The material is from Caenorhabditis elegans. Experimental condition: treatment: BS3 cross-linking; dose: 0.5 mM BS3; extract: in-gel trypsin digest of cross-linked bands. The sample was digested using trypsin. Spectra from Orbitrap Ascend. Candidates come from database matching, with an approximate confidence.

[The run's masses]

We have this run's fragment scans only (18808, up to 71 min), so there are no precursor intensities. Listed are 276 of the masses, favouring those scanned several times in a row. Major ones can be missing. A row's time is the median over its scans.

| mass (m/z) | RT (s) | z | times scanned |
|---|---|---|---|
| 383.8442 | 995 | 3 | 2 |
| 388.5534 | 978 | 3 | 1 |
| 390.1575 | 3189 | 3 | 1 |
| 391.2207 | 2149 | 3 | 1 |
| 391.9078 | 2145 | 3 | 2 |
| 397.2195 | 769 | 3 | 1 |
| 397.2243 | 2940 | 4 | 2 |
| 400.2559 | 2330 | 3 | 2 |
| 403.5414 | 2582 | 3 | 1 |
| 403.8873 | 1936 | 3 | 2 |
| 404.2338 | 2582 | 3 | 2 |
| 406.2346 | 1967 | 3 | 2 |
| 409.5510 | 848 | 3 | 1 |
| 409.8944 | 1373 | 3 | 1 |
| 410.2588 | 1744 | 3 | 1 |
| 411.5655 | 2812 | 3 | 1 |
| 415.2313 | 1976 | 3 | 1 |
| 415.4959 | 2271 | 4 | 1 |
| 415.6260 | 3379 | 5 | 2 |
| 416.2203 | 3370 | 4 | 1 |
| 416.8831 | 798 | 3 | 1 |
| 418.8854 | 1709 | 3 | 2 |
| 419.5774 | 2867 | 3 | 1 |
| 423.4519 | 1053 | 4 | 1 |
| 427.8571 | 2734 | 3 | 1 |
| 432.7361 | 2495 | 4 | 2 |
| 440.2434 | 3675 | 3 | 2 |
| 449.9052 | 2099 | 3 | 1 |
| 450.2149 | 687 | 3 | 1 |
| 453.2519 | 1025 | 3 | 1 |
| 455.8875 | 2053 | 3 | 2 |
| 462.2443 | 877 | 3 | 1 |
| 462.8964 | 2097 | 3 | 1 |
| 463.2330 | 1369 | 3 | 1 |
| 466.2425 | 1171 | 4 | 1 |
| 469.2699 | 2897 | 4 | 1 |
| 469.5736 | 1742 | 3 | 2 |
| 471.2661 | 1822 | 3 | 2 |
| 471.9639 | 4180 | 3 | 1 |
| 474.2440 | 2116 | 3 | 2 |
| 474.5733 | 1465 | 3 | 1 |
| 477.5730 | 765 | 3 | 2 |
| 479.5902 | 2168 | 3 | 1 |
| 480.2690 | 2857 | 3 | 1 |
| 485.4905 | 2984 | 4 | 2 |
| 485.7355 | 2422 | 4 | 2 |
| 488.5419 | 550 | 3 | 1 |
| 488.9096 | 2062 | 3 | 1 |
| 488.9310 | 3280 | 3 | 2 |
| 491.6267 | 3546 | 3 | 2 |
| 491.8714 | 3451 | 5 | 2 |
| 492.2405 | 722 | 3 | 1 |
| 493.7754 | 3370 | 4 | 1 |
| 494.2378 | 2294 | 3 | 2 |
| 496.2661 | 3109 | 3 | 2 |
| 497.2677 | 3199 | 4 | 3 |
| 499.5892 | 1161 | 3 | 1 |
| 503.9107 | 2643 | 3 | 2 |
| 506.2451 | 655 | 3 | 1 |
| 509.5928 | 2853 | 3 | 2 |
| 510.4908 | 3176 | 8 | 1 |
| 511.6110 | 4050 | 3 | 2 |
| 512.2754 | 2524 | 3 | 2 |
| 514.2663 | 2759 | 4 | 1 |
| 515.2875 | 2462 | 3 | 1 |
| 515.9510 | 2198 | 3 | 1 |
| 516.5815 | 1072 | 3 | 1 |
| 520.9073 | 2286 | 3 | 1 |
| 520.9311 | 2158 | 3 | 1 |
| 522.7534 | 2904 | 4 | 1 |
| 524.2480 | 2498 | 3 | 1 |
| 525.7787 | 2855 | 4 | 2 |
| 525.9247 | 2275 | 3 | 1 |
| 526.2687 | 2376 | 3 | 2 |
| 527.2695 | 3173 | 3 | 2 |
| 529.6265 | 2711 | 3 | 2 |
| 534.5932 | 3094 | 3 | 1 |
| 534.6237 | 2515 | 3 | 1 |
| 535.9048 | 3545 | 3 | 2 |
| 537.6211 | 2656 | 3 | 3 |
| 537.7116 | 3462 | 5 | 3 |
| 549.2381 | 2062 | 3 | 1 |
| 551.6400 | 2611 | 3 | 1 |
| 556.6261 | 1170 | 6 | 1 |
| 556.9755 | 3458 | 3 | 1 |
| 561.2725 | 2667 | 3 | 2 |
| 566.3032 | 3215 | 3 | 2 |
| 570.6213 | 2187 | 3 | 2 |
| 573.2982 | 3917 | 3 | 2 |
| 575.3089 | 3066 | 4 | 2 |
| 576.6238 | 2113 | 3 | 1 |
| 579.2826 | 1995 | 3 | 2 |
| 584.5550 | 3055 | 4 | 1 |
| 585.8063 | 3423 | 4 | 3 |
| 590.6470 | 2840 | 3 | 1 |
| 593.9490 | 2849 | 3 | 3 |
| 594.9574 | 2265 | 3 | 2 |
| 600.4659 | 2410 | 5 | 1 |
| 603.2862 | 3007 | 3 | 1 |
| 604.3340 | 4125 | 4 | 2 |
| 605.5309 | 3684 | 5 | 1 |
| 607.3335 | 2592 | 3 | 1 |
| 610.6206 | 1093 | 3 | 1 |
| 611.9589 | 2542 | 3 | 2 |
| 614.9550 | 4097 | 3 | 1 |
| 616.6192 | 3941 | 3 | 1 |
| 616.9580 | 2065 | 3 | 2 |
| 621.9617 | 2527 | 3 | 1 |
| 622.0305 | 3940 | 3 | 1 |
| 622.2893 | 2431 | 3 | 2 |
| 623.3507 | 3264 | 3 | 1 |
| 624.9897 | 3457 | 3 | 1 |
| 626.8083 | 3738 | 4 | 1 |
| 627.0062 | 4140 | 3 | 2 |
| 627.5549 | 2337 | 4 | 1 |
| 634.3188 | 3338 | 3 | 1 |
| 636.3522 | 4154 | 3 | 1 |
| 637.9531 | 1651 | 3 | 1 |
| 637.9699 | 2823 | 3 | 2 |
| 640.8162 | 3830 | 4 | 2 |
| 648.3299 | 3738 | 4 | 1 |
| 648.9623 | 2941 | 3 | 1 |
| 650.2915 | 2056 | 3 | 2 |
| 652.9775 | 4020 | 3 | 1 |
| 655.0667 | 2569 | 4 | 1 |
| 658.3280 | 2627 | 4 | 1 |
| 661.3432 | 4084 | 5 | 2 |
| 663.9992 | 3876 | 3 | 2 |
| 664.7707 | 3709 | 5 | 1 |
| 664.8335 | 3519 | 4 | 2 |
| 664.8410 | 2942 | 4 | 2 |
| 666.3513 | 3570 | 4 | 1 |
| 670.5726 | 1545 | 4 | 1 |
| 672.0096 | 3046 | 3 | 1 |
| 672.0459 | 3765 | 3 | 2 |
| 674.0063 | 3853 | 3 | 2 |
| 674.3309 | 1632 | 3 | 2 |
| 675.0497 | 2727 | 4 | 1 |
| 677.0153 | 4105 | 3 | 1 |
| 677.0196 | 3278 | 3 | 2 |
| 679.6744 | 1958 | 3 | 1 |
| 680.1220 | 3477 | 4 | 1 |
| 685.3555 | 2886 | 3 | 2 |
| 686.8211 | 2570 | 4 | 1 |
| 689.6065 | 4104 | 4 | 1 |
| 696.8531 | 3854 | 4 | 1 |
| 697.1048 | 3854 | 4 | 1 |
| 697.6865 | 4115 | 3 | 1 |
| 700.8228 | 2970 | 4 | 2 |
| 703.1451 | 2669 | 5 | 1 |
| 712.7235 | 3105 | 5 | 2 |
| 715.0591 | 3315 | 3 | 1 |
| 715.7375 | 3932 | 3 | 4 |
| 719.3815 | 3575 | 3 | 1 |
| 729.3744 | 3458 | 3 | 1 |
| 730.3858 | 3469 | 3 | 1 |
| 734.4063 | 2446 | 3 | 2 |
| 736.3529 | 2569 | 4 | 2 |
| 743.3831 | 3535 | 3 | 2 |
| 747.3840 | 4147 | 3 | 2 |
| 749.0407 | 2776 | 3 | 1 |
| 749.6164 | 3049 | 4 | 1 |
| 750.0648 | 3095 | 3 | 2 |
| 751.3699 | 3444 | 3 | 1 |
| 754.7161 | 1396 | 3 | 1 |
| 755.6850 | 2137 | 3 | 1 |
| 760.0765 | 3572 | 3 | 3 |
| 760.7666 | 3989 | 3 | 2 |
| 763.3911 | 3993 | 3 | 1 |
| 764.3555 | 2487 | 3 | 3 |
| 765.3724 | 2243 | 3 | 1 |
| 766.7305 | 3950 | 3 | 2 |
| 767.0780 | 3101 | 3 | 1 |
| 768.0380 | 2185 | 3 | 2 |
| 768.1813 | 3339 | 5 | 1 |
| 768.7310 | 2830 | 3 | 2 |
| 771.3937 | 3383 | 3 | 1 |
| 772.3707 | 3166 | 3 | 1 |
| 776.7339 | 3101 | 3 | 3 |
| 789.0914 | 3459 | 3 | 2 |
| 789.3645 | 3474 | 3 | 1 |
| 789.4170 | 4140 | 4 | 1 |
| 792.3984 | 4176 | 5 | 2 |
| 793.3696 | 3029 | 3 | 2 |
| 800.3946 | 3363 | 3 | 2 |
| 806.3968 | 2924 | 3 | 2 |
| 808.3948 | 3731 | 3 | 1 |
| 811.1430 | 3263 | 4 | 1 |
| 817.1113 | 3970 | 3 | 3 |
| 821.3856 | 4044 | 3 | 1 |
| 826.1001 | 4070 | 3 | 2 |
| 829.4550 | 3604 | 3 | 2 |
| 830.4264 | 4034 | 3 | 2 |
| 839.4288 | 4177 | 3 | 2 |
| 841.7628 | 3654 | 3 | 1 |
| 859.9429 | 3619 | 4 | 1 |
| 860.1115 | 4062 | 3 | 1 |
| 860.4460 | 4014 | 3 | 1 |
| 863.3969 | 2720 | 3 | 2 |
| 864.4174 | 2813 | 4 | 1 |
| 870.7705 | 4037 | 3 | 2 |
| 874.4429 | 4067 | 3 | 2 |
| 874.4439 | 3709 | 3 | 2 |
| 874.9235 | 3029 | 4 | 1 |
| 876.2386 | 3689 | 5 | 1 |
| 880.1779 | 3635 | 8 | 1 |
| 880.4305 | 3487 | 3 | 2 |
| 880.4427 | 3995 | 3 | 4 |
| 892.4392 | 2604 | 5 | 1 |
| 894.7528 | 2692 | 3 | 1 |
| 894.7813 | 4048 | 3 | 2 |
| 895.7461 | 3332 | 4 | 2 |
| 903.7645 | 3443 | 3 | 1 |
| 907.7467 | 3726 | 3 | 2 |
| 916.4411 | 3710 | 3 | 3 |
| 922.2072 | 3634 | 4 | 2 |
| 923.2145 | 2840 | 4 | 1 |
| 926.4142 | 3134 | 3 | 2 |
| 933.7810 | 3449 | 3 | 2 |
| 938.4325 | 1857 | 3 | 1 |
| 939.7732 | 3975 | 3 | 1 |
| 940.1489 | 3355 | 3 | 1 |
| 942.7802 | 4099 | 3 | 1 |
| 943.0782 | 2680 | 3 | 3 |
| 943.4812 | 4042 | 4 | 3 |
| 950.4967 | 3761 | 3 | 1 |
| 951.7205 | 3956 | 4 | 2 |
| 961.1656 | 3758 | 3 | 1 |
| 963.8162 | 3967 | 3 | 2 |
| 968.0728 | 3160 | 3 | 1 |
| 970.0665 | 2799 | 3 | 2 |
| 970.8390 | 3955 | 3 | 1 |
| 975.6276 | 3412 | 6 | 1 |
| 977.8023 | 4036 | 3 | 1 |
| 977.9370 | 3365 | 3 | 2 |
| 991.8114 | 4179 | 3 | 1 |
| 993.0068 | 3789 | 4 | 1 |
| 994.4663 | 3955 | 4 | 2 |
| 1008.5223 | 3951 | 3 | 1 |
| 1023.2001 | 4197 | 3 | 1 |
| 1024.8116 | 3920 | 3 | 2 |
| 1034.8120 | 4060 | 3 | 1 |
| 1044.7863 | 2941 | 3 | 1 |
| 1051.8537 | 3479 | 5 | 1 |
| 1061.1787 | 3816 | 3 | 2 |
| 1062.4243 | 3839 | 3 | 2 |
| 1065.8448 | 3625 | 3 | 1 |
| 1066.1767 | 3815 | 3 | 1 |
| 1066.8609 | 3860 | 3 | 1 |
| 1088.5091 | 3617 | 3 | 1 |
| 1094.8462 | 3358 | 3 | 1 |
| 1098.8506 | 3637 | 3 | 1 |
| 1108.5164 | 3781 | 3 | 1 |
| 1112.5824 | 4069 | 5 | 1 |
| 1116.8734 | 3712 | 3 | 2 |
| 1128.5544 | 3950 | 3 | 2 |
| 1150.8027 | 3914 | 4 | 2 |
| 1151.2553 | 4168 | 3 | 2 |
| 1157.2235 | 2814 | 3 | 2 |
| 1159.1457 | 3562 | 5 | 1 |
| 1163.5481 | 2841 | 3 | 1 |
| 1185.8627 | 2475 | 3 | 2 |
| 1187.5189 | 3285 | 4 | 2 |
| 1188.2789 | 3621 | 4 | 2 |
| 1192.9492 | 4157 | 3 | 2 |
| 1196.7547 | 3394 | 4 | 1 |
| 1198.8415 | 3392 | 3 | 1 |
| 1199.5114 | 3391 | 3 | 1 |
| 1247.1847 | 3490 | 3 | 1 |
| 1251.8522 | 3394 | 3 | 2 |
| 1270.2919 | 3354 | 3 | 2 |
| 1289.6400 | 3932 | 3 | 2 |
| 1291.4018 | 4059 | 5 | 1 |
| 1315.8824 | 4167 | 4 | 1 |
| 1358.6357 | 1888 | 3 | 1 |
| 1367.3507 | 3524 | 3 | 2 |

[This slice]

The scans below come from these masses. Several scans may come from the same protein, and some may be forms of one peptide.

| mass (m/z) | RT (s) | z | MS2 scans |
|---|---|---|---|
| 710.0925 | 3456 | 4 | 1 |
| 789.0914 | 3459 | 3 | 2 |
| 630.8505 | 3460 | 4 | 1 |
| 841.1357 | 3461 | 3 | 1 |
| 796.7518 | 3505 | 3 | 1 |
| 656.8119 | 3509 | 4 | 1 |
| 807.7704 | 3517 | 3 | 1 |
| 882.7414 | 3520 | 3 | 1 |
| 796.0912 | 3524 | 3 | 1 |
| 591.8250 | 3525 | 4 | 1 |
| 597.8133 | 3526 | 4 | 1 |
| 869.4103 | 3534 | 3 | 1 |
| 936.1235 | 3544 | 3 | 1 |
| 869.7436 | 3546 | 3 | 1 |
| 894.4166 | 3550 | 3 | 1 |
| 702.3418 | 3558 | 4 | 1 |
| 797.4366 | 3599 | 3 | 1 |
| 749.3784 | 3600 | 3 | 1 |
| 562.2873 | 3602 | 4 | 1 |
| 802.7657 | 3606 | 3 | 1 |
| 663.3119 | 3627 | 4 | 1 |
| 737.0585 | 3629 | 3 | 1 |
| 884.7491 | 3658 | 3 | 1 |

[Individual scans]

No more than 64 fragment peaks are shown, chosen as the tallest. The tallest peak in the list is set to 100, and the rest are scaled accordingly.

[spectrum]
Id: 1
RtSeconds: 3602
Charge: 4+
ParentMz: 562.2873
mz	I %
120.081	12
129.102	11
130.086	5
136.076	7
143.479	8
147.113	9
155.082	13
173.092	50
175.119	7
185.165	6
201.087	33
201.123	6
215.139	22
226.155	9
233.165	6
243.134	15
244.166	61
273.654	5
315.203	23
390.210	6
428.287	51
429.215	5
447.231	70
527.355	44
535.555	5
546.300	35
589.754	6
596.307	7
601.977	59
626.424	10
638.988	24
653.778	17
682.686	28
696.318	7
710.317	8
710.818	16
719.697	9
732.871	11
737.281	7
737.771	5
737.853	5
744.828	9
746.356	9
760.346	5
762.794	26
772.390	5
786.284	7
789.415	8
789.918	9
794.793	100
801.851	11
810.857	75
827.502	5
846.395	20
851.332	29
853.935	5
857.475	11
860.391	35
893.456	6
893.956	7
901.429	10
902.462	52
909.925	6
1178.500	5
Ion assignments:
147.113 y1
244.166 y2
315.203 y3
428.287 y4
527.355 y5
626.424 y6
827.502 y8
732.871 y14²⁺
789.415 y15²⁺
853.935 y16²⁺
902.462 y17²⁺
201.087 b2
129.102 y1-H2O
130.086 y1-NH3
226.155 y2-H2O
893.456 y17-H2O²⁺
893.956 y17-NH3²⁺
173.092 a2
789.918 y15²⁺ iso1
Ranking:
#1 AEIEPEIDLSNGLSNVVIAPK with a potassium ion in place of a proton (+37.956 Da) (unlocalised): 90%

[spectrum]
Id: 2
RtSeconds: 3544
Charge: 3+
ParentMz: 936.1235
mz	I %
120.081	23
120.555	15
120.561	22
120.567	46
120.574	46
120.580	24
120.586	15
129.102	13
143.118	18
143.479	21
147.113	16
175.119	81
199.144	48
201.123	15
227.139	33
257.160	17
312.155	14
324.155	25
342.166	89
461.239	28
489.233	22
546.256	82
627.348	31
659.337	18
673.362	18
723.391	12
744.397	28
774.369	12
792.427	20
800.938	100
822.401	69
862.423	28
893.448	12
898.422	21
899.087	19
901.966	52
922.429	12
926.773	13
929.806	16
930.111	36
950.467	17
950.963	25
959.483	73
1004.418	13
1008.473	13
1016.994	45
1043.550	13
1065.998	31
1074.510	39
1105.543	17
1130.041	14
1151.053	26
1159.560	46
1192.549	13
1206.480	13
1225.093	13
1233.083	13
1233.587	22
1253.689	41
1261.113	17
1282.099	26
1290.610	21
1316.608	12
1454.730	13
Ion assignments:
175.119 y1
744.397 y12²⁺
800.938 y13²⁺
901.966 y15²⁺
959.483 y16²⁺
1016.994 y17²⁺
1074.510 y18²⁺
1159.560 y20²⁺
822.401 y21³⁺
1290.610 y22²⁺
227.139 b2
342.166 b3
489.233 b4
546.256 b5
659.337 b6
774.369 b7
1004.418 b9
1206.480 b11
1316.608 b23²⁺
792.427 y13-NH3²⁺
893.448 y15-NH3²⁺
950.467 y16-H2O²⁺
950.963 y16-NH3²⁺
1008.473 y17-NH3²⁺
1065.998 y18-NH3²⁺
1151.053 y20-NH3²⁺
1282.099 y22-NH3²⁺
324.155 b3-H2O
199.144 a2
461.239 a4
930.111 p-H2O³⁺
120.081 imm. F
Ranking:
#1 [Delta:H(2)C(2)]-LSDFGLDDDSDLPEFNRFPPATRR: 40%

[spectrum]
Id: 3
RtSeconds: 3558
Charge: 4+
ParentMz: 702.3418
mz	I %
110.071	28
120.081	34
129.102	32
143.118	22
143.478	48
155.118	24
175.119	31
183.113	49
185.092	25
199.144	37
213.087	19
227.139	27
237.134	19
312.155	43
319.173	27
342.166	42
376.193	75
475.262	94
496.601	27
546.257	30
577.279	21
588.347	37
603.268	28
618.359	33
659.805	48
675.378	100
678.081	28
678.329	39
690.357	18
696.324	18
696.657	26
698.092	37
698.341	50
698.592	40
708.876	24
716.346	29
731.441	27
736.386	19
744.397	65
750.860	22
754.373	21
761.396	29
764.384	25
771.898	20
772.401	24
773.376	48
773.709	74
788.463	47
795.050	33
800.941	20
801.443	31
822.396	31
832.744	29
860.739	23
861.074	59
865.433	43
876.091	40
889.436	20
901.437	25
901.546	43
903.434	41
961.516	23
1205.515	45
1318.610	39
Ion assignments:
175.119 y1
744.397 y12²⁺
496.601 y12³⁺
800.941 y13²⁺
678.329 y17³⁺
754.373 y19³⁺
773.376 y20³⁺
822.396 y21³⁺
860.739 y22³⁺
227.139 b2
342.166 b3
546.257 b5
199.144 a2
698.092 p-NH3⁴⁺
120.081 imm. F
698.341 p-NH3⁴⁺ iso1
698.592 p-NH3⁴⁺ iso2
773.709 y20³⁺ iso1
801.443 y13²⁺ iso1
861.074 y22³⁺ iso1
Ranking:
#1 [Delta:H(2)C(2)]-LSDFGLDDDSDLPEFNRFPPATRR: 40%

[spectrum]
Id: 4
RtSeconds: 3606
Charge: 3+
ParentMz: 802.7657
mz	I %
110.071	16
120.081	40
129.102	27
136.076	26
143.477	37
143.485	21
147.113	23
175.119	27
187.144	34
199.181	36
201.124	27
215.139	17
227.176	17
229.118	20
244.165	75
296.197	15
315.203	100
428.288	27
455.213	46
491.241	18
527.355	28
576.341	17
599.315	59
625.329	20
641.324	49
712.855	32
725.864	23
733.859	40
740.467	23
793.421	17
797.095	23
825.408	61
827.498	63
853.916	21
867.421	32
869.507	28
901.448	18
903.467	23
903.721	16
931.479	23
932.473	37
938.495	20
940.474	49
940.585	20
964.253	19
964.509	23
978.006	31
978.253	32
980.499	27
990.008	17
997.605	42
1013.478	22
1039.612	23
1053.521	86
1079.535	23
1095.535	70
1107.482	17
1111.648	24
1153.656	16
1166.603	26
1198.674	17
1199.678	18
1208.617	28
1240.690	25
Ion assignments: no ion series assigned
Ranking: unassigned

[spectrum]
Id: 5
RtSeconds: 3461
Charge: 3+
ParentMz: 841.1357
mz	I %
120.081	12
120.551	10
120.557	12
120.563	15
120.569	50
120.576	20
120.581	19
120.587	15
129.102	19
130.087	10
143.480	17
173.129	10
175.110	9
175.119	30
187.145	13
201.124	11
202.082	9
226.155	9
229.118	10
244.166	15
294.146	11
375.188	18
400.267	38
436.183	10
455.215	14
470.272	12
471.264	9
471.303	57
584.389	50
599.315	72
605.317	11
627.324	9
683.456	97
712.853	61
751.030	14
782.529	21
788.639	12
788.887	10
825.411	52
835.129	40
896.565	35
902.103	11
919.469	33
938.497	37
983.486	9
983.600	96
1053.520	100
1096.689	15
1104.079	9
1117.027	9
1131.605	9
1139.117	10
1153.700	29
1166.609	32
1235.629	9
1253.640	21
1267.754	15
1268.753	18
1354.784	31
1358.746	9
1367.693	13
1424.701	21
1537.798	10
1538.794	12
Ion assignments:
175.119 y1
400.267 y3
471.303 y4
584.389 y5
683.456 y6
782.529 y7
896.565 y8
983.600 y9
1096.689 y10
1153.700 y11
1267.754 y12
1354.784 y13
470.272 b4
599.315 b5
825.411 b7
938.497 b8
1053.520 b9
1166.609 b10
1253.640 b11
627.324 b11²⁺
1367.693 b12
1424.701 b13
712.853 b13²⁺
1537.798 b14
919.469 b17²⁺
1235.629 b11-H2O
835.129 p-NH3³⁺
173.129 int LS-CO
201.124 int LS
202.082 int SN
226.155 int PK
229.118 int ID
455.215 int PEID
1268.753 y12 iso1
1538.794 b14 iso1
Ranking:
#1 RAEIEPEIDLSNGLSNVVIAPKR with an M+1 precursor: 99%

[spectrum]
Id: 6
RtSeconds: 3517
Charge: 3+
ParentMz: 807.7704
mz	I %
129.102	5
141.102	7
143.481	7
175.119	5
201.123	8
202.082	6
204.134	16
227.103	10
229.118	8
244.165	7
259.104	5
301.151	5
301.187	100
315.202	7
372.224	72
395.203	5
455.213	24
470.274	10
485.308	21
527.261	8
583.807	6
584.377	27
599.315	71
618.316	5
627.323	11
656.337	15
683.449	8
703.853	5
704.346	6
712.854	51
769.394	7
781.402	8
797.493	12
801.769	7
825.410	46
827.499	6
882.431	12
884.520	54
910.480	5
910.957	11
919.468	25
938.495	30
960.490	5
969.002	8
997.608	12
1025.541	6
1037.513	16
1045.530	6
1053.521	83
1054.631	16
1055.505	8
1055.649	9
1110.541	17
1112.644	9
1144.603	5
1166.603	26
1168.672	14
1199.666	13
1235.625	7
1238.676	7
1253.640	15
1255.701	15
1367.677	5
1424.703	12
Ion assignments: no ion series assigned
Ranking: no peptide assigned

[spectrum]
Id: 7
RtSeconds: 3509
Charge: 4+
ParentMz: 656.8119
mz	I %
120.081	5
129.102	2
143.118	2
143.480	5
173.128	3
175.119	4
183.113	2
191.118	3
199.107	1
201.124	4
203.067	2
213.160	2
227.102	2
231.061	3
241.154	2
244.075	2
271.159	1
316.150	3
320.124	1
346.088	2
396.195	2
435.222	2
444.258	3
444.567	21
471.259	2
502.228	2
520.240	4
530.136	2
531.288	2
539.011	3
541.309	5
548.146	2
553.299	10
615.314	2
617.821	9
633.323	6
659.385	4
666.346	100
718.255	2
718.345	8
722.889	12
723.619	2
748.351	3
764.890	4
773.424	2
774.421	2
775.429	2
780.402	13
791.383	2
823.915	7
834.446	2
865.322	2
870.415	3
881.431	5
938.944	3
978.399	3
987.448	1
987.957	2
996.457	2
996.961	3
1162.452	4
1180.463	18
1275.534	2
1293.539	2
Ion assignments:
175.119 y1
444.258 y4
541.309 y5
271.159 y5²⁺
553.299 y9²⁺
617.821 y10²⁺
666.346 y11²⁺
444.567 y11³⁺
722.889 y12²⁺
780.402 y13²⁺
823.915 y14²⁺
881.431 y15²⁺
938.944 y16²⁺
996.457 y17²⁺
201.124 b2
316.150 b3
520.240 b5
633.323 b6
748.351 b7
978.399 b9
1180.463 b11
1293.539 b12
987.448 y17-H2O²⁺
183.113 b2-H2O
502.228 b5-H2O
615.314 b6-H2O
1162.452 b11-H2O
1275.534 b12-H2O
173.128 a2
199.107 int PE-CO
203.067 int SD
227.102 int PE
231.061 int DD
320.124 int DFG
346.088 int DDD
791.383 int PEFNRF
120.081 imm. F
987.957 y17-H2O²⁺ iso1
996.961 y17²⁺ iso1
Ranking:
#1 LSDFGLDDDSDLPEFNRFPPATR: 99%

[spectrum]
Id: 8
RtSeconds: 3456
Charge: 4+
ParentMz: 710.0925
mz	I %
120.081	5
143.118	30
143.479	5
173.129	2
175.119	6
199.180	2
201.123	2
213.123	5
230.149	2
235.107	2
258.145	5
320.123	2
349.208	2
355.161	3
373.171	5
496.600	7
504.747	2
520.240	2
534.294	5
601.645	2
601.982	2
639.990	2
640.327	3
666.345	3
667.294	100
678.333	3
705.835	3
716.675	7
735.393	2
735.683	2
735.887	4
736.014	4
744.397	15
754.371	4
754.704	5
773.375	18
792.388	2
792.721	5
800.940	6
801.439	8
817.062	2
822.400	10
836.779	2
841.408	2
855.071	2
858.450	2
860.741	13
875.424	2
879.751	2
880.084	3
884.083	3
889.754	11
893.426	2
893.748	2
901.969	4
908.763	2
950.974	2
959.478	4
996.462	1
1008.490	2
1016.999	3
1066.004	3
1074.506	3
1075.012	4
Ion assignments:
175.119 y1
349.208 y6²⁺
744.397 y12²⁺
496.600 y12³⁺
800.940 y13²⁺
534.294 y13³⁺
858.450 y14²⁺
901.969 y15²⁺
601.645 y15³⁺
959.478 y16²⁺
639.990 y16³⁺
1016.999 y17²⁺
678.333 y17³⁺
1074.506 y18²⁺
716.675 y18³⁺
754.371 y19³⁺
773.375 y20³⁺
822.400 y21³⁺
860.741 y22³⁺
889.754 y23³⁺
258.145 b2
373.171 b3
520.240 b4
735.393 y12-H2O²⁺
735.887 y12-NH3²⁺
950.974 y16-NH3²⁺
1008.490 y17-NH3²⁺
1066.004 y18-NH3²⁺
355.161 b3-H2O
143.118 a1
230.149 a2
705.835 p-NH3⁴⁺
320.123 int DFG
120.081 imm. F
601.982 y15³⁺ iso1
640.327 y16³⁺ iso1
754.704 y19³⁺ iso1
801.439 y13²⁺ iso1
1075.012 y18²⁺ iso1
Ranking:
#1 [Carbamidomethyl]-LSDFGLDDDSDLPEFNRFPPATRR: 55%
#2 LSD[Carbamidomethyl]FGLDDDSDLPEFNRFPPATRR: 15%

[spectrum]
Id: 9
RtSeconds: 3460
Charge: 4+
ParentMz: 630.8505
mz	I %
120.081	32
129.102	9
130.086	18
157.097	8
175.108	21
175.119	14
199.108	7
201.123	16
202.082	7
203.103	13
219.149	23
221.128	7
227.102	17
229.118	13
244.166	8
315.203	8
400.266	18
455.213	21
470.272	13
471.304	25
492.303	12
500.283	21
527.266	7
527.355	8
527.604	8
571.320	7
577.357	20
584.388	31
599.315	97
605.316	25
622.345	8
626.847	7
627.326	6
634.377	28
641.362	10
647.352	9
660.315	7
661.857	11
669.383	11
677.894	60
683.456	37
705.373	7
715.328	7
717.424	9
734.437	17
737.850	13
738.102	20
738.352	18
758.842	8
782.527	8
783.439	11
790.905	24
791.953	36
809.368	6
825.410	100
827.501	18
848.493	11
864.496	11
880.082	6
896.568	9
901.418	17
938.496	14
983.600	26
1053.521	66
Ion assignments:
175.119 y1
400.266 y3
471.304 y4
584.388 y5
683.456 y6
782.527 y7
896.568 y8
983.600 y9
492.303 y9²⁺
577.357 y11²⁺
634.377 y12²⁺
677.894 y13²⁺
734.437 y14²⁺
791.953 y15²⁺
848.493 y16²⁺
641.362 y18³⁺
470.272 b4
599.315 b5
825.410 b7
938.496 b8
1053.521 b9
527.266 b9²⁺
627.326 b11²⁺
669.383 y13-NH3²⁺
783.439 y15-NH3²⁺
571.320 a5
199.108 int EP-CO
201.123 int LS
202.082 int SN
227.102 int EP
229.118 int ID
455.213 int PEID
Ranking:
#1 RAEIEPEIDLSNGLSNVVIAPKR: 99%

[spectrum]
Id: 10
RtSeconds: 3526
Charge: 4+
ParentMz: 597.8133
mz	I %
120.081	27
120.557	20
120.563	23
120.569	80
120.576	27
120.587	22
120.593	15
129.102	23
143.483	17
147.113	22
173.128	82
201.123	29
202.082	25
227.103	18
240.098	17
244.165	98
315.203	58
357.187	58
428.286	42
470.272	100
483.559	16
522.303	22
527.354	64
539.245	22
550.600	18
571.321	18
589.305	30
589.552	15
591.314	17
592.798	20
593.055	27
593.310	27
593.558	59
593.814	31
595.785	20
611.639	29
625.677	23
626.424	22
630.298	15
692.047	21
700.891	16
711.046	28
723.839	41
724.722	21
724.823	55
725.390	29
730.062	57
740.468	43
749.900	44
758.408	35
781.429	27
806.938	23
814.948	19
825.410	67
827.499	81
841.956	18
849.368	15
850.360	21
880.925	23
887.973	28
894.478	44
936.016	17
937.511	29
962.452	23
Compared with scan 1, the neutral mass is about 142.10 Da heavier. The peaks in common include that scan's y1, y2, y3, y4, y5, y6 and y8.
Ion assignments:
147.113 y1
244.165 y2
315.203 y3
428.286 y4
527.354 y5
626.424 y6
740.468 y7
827.499 y8
357.187 b3
470.272 b4
849.368 b7
962.452 b8
539.245 b9²⁺
595.785 b10²⁺
129.102 y1-H2O
630.298 b11-H2O²⁺
593.310 p-H2O⁴⁺
593.558 p-NH3⁴⁺
593.814 p-NH3⁴⁺ iso1
Ranking:
#1 RAEIEPEIDLSNGLSNVVIAPK with an aluminium ion in place of three protons (+23.958 Da) (unlocalised): 90%

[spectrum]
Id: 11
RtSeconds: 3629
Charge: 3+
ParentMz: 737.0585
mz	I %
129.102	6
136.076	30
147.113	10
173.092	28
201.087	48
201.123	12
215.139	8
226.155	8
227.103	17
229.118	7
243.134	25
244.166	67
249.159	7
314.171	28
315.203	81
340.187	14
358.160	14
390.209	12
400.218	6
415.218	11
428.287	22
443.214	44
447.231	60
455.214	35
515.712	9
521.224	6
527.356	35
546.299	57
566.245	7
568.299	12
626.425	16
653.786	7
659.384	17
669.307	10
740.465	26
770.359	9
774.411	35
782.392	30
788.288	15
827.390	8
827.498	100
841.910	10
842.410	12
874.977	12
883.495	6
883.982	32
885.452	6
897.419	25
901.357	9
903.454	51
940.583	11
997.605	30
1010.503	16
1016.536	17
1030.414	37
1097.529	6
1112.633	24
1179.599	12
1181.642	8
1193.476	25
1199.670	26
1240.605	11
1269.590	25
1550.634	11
Compared with scan 1, the neutral mass is about 36.97 Da lighter. The peaks in common include that scan's b2, y1, y2, y3, y4, y5, y6 and y8. Moved by the same mass, divided by the ion's charge: scan 1's y17²⁺ to 883.982.
Ion assignments:
147.113 y1
244.166 y2
315.203 y3
428.287 y4
527.356 y5
626.425 y6
740.465 y7
827.498 y8
940.583 y9
997.605 y10
1112.633 y11
1199.670 y12
883.982 y17²⁺
201.087 b2
314.171 b3
443.214 b4
669.307 b6
782.392 b7
897.419 b8
1010.503 b9
1097.529 b10
1269.590 b12
129.102 y1-H2O
226.155 y2-H2O
1181.642 y12-H2O
874.977 y17-H2O²⁺
173.092 a2
415.218 a4
201.123 int LS
215.139 int EI-CO
227.103 int EP
229.118 int ID
243.134 int EI
340.187 int IEP
358.160 int EID
400.218 int SNVV
455.214 int PEID
568.299 int PEIDL
Ranking:
#1 AEIEPEIDLSN[Deamidated]GLSNVVIAPK: 99%

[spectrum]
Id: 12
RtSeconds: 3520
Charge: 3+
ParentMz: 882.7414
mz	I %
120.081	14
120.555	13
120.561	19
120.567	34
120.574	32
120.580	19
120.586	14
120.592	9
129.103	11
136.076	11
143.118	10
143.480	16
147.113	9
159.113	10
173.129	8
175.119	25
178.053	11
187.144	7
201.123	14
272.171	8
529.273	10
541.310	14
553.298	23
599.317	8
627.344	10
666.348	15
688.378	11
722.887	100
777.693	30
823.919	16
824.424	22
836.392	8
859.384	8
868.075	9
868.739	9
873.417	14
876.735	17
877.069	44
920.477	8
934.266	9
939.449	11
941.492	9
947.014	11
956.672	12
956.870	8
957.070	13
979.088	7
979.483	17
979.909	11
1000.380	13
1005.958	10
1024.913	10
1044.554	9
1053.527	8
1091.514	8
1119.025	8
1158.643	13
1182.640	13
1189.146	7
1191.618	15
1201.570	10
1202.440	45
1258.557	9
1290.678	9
Ion assignments:
175.119 y1
541.310 y5
688.378 y6
553.298 y9²⁺
666.348 y11²⁺
722.887 y12²⁺
823.919 y14²⁺
777.693 y20³⁺
201.123 b2
1000.380 b9
1202.440 b11
941.492 y8-NH3
1258.557 y22-NH3²⁺
173.129 a2
876.735 p-H2O³⁺
877.069 p-NH3³⁺
120.081 imm. F
824.424 y14²⁺ iso1
Ranking:
#1 LSDFGLDDDSDLPEFNRFPPATR with a sodium ion in place of a proton (+21.982 Da); the site is not settled: 40%

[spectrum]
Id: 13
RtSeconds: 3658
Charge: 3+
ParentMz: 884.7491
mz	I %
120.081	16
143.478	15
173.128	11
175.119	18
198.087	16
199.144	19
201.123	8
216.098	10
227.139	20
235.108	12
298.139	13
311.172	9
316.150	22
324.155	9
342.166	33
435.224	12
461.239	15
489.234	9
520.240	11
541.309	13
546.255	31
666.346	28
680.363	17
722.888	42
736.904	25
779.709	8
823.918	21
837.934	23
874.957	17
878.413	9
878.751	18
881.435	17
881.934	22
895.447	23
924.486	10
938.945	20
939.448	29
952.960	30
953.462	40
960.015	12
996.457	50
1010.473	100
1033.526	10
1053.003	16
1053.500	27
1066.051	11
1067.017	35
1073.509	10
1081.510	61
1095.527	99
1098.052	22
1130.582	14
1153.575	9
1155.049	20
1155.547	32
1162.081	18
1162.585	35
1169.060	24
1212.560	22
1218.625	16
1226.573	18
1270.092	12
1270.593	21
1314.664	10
Ion assignments: no ion series assigned
Ranking: none found

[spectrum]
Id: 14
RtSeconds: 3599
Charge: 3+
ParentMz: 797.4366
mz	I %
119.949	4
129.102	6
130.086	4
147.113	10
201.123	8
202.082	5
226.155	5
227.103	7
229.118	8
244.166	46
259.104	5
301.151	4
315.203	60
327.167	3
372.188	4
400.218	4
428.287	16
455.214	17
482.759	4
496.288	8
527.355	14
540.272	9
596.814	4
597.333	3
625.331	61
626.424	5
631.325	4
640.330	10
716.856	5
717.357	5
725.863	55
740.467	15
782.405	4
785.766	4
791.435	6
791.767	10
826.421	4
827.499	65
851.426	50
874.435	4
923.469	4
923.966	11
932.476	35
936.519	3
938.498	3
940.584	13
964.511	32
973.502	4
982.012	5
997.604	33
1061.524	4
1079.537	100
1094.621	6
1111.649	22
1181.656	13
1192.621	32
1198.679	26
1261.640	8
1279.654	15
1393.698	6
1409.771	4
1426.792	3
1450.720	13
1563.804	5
Ion assignments: no ion series assigned
Ranking: no peptide assigned

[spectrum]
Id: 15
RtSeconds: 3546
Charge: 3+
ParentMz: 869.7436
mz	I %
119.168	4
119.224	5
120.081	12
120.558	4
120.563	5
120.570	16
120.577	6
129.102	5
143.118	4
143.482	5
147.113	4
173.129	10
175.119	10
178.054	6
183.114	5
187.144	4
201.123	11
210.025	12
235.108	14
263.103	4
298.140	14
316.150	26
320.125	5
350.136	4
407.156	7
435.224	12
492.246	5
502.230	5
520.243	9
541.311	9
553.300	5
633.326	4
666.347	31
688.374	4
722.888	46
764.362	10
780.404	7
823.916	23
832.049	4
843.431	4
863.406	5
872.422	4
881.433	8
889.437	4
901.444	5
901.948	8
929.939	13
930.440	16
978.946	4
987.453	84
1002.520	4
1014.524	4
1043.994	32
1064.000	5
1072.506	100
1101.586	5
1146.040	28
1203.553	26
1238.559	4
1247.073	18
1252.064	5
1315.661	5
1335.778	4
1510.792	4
Ion assignments: no ion series assigned
Ranking: unknown

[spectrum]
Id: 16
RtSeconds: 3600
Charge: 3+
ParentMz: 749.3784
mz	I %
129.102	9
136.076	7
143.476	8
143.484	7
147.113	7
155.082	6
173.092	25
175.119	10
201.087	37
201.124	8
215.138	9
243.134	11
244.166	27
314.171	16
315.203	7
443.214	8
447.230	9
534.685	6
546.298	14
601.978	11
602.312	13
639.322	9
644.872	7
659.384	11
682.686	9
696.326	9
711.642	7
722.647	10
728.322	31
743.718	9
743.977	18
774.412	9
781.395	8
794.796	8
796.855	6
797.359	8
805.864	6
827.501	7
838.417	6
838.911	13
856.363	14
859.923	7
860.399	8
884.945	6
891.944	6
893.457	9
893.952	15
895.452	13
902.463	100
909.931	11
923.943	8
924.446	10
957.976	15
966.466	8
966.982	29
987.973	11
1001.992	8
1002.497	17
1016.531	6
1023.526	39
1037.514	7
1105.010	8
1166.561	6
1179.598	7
Ion assignments:
147.113 y1
244.166 y2
315.203 y3
827.501 y8
902.463 y17²⁺
966.982 y18²⁺
1023.526 y19²⁺
682.686 y19³⁺
201.087 b2
314.171 b3
443.214 b4
129.102 y1-H2O
893.457 y17-H2O²⁺
893.952 y17-NH3²⁺
957.976 y18-H2O²⁺
173.092 a2
201.124 int LS
215.138 int EI-CO
243.134 int EI
Ranking:
#1 AEIEPEIDLSNGLSNVVIAPK + a calcium ion in place of two protons (+37.947 Da) (site open): 40%

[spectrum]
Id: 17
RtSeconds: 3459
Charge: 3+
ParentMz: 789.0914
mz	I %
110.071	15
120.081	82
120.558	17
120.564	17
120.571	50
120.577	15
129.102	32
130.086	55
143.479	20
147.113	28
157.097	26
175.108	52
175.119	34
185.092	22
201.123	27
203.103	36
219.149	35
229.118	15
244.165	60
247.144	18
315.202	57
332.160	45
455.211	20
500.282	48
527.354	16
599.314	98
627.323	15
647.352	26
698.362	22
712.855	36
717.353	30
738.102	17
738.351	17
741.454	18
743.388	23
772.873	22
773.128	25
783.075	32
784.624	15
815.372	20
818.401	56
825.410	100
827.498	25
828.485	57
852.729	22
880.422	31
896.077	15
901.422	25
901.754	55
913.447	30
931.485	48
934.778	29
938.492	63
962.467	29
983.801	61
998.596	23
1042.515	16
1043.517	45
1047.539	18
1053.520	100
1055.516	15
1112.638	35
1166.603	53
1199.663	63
Relative to scan 11, this peptide measures about 156.10 Da heavier. The peaks in common include scan 11's y1, y2, y3, y5, y11 and y12. Moved by the same mass: that scan's b4 to 599.314 (b5 here), b6 to 825.410 (b7 here), b7 to 938.492 (b8 here), b8 to 1053.520 (b9 here), b9 to 1166.603 (b10 here).
Ion assignments:
147.113 y1
244.165 y2
315.202 y3
527.354 y5
741.454 y7
828.485 y8
998.596 y10
1112.638 y11
1199.663 y12
599.314 b5
825.410 b7
938.492 b8
1053.520 b9
1166.603 b10
627.323 b11²⁺
712.855 b13²⁺
129.102 y1-H2O
130.086 y1-NH3
201.123 int LS
229.118 int ID
455.211 int PEID
Ranking:
#1 RAEIEPEIDLSNGLSN[Deamidated]VVIAPK: 95%

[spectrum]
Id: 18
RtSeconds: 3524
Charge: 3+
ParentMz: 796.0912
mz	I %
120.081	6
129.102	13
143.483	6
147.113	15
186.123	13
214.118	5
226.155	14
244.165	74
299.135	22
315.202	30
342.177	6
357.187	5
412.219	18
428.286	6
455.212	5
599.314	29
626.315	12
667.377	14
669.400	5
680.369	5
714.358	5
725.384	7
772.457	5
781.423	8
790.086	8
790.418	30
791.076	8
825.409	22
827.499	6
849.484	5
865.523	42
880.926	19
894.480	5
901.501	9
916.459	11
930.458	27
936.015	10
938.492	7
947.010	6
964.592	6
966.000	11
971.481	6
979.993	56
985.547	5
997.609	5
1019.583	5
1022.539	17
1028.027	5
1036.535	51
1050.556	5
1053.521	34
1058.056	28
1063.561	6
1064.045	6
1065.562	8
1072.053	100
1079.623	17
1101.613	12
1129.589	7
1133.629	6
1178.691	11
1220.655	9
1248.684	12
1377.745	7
Ion assignments: no ion series assigned
Ranking: unknown

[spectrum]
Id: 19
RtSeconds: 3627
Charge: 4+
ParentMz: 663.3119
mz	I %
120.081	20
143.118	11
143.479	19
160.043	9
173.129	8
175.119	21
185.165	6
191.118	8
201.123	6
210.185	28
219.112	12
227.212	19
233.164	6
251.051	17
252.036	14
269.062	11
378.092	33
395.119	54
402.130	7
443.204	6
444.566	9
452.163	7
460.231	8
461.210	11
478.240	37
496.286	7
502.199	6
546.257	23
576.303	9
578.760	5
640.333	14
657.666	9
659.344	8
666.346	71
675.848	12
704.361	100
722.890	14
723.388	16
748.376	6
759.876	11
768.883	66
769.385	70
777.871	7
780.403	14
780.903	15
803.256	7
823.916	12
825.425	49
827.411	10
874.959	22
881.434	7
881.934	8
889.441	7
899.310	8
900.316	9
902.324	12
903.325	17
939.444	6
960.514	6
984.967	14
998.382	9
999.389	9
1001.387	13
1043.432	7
Ion assignments: no ion series assigned
Ranking: unidentified

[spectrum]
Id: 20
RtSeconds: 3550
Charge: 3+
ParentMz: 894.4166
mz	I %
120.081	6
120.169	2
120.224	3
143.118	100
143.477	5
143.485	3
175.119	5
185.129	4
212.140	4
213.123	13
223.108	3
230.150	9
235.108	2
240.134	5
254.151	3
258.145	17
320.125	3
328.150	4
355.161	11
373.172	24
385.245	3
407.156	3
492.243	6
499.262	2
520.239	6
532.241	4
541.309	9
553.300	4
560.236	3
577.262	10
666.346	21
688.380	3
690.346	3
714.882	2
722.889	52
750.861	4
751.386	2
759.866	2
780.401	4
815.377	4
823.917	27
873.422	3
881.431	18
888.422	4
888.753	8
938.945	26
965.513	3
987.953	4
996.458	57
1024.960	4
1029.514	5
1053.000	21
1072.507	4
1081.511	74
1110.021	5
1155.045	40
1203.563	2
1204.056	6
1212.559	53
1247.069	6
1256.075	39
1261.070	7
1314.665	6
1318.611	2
Compared with scan 7, this peptide measures about 57.01 Da heavier. Recurring here: scan 7's y9²⁺, y11²⁺, y12²⁺, y13²⁺, y14²⁺, y15²⁺, y16²⁺ and y17²⁺. Moved by the same mass: that scan's b5 to 577.262, b6 to 690.346.
Ion assignments:
175.119 y1
541.309 y5
688.380 y6
553.300 y9²⁺
666.346 y11²⁺
722.889 y12²⁺
780.401 y13²⁺
823.917 y14²⁺
881.431 y15²⁺
938.945 y16²⁺
996.458 y17²⁺
1053.000 y18²⁺
1081.511 y19²⁺
1155.045 y20²⁺
1212.559 y21²⁺
1256.075 y22²⁺
258.145 b2
373.172 b3
520.239 b4
577.262 b5
690.346 b6
1314.665 y11-NH3
987.953 y17-NH3²⁺
1072.507 y19-H2O²⁺
1204.056 y21-NH3²⁺
1247.069 y22-H2O²⁺
240.134 b2-H2O
355.161 b3-H2O
143.118 a1
230.150 a2
492.243 a4
888.422 p-H2O³⁺
888.753 p-NH3³⁺
320.125 int DFG
407.156 int SDFG
120.081 imm. F
Ranking:
#1 [Carbamidomethyl]-LSDFGLDDDSDLPEFNRFPPATR: 80%

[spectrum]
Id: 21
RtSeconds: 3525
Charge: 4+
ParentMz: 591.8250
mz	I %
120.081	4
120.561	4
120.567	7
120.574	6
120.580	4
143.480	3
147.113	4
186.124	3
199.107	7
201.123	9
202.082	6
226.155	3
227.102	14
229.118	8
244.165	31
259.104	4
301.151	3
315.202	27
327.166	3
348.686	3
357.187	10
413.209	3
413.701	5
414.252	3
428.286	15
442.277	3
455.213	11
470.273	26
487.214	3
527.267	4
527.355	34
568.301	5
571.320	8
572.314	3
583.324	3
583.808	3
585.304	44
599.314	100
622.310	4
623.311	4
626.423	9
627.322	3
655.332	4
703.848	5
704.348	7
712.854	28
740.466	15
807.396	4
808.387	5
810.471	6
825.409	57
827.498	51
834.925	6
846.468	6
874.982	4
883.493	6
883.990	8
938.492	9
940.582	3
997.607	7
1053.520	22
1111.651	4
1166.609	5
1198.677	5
Compared with scan 17, the neutral mass is about 0.98 Da lighter. Recurring here: scan 17's b9, b10, b11²⁺, b13²⁺, y1, y2, y3 and y5. Shifted by that mass: that scan's y7 to 740.466, y8 to 827.498, y10 to 997.607, y11 to 1111.651, y12 to 1198.677.
Ion assignments:
147.113 y1
244.165 y2
315.202 y3
428.286 y4
527.355 y5
626.423 y6
740.466 y7
827.498 y8
414.252 y8²⁺
940.582 y9
997.607 y10
1111.651 y11
1198.677 y12
883.493 y17²⁺
357.187 b3
470.273 b4
599.314 b5
348.686 b6²⁺
825.409 b7
413.209 b7²⁺
938.492 b8
1053.520 b9
527.267 b9²⁺
1166.609 b10
583.808 b10²⁺
627.322 b11²⁺
712.854 b13²⁺
226.155 y2-H2O
810.471 y8-NH3
874.982 y17-NH3²⁺
807.396 b7-H2O
808.387 b7-NH3
703.848 b13-H2O²⁺
442.277 a4
571.320 a5
199.107 int EP-CO
201.123 int LS
202.082 int SN
227.102 int EP
229.118 int ID
259.104 int SNG
301.151 int SNV
455.213 int PEID
568.301 int PEIDL
655.332 int PEIDLS
704.348 b13-H2O²⁺ iso1
883.990 y17²⁺ iso1
Ranking:
#1 RAEIEPEIDLSNGLSNVVIAPK: 99%

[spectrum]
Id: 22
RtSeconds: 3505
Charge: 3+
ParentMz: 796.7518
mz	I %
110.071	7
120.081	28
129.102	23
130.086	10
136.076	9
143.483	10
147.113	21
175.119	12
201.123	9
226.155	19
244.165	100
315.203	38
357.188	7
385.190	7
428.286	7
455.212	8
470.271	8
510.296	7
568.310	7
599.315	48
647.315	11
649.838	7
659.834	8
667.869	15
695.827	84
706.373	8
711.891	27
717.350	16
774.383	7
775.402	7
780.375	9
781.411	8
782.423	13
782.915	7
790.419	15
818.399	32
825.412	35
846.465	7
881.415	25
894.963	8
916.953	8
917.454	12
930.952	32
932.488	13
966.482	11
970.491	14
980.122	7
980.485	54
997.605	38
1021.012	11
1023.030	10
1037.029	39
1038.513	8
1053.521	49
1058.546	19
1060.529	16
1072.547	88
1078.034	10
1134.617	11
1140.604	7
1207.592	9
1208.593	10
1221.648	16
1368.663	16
Ion assignments: no ion series assigned
Ranking: not identified

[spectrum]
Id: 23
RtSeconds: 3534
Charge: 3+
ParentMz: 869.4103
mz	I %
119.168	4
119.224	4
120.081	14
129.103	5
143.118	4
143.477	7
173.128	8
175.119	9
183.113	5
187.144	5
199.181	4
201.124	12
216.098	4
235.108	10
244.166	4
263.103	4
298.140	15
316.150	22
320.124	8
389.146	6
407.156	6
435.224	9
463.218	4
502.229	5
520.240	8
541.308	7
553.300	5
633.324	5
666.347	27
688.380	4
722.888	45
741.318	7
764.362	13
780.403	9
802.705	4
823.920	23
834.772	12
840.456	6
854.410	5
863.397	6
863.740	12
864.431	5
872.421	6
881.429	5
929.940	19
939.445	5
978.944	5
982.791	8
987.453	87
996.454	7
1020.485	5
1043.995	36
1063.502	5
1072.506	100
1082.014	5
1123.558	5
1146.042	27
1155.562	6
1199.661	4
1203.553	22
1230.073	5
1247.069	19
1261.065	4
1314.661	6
Compared with scan 7, this peptide measures about 18.01 Da lighter. The peaks in common include that scan's y1, y5, y9²⁺, y11²⁺, y12²⁺, y13²⁺, y14²⁺ and y15²⁺. Shifted by that mass, divided by the ion's charge: that scan's y16²⁺ to 929.940, y17²⁺ to 987.453.
Ion assignments:
175.119 y1
541.308 y5
688.380 y6
553.300 y9²⁺
666.347 y11²⁺
722.888 y12²⁺
780.403 y13²⁺
823.920 y14²⁺
881.429 y15²⁺
929.940 y16²⁺
987.453 y17²⁺
1043.995 y18²⁺
1072.506 y19²⁺
1146.042 y20²⁺
764.362 y20³⁺
1203.553 y21²⁺
802.705 y21³⁺
1247.069 y22²⁺
201.124 b2
316.150 b3
463.218 b4
520.240 b5
633.324 b6
1314.661 y11-NH3
872.421 y15-H2O²⁺
978.944 y17-NH3²⁺
1063.502 y19-H2O²⁺
183.113 b2-H2O
298.140 b3-H2O
502.229 b5-H2O
173.128 a2
435.224 a4
863.740 p-NH3³⁺
235.108 int DF-CO
263.103 int DF
320.124 int DFG
407.156 int SDFG
120.081 imm. F
Ranking:
#1 LSDFGLDD[Dehydrated]DSDLPEFNRFPPATR: 55%
#2 LSDFGLDDD[Dehydrated]SDLPEFNRFPPATR: 35%

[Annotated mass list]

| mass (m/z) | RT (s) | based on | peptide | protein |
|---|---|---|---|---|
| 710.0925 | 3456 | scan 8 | [Carbamidomethyl]-LSDFGLDDDSDLPEFNRFPPATRR (uncertain) | dpy-27, if the peptide is right |
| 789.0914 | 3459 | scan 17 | RAEIEPEIDLSNGLSN[Deamidated]VVIAPK | dpy-27 |
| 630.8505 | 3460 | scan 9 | RAEIEPEIDLSNGLSNVVIAPKR | dpy-27 |
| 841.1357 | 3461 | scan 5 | RAEIEPEIDLSNGLSNVVIAPKR with an M+1 precursor | dpy-27 |
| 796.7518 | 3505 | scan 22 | unassigned | - |
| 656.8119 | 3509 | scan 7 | LSDFGLDDDSDLPEFNRFPPATR | dpy-27 |
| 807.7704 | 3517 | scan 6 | unassigned | - |
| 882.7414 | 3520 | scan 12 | LSDFGLDDDSDLPEFNRFPPATR and a sodium ion in place of a proton (+21.982 Da), position not fixed by the fragments (only a guess) | dpy-27, if the peptide is right |
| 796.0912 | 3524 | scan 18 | unassigned | - |
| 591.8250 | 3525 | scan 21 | RAEIEPEIDLSNGLSNVVIAPK | dpy-27 |
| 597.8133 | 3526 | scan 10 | RAEIEPEIDLSNGLSNVVIAPK and an aluminium ion in place of three protons (+23.958 Da), position not fixed by the fragments | dpy-27 |
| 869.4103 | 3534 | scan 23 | LSDFGLDD[Dehydrated]DSDLPEFNRFPPATR (site uncertain) | dpy-27 |
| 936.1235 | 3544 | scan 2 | [Delta:H(2)C(2)]-LSDFGLDDDSDLPEFNRFPPATRR (only a guess) | dpy-27, if the peptide is right |
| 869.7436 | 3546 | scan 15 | unassigned | - |
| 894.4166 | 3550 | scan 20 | [Carbamidomethyl]-LSDFGLDDDSDLPEFNRFPPATR (uncertain) | dpy-27, if the peptide is right |
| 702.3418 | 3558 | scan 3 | [Delta:H(2)C(2)]-LSDFGLDDDSDLPEFNRFPPATRR (only a guess) | dpy-27, if the peptide is right |
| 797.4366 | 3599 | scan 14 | unassigned | - |
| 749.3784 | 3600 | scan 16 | AEIEPEIDLSNGLSNVVIAPK with a calcium ion in place of two protons (+37.947 Da); the site is not settled (only a guess) | dpy-27, if the peptide is right |
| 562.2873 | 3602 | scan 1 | AEIEPEIDLSNGLSNVVIAPK with a potassium ion in place of a proton (+37.956 Da); the site is not settled | dpy-27 |
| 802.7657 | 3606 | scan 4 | unassigned | - |
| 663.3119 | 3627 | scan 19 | unassigned | - |
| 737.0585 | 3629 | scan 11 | AEIEPEIDLSN[Deamidated]GLSNVVIAPK | dpy-27 |
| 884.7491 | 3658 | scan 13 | unassigned | - |

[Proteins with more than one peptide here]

- Scans 1, 5, 7, 9, 10, 11, 17, 21 and 23: 4 peptides of Chromosome condensation protein dpy-27 (dpy-27, P48996). These scans cover residues 1361-1383 and 1393-1415 of its 1469 residues. Scans 2, 3, 8, 12, 16 and 20 may belong here too.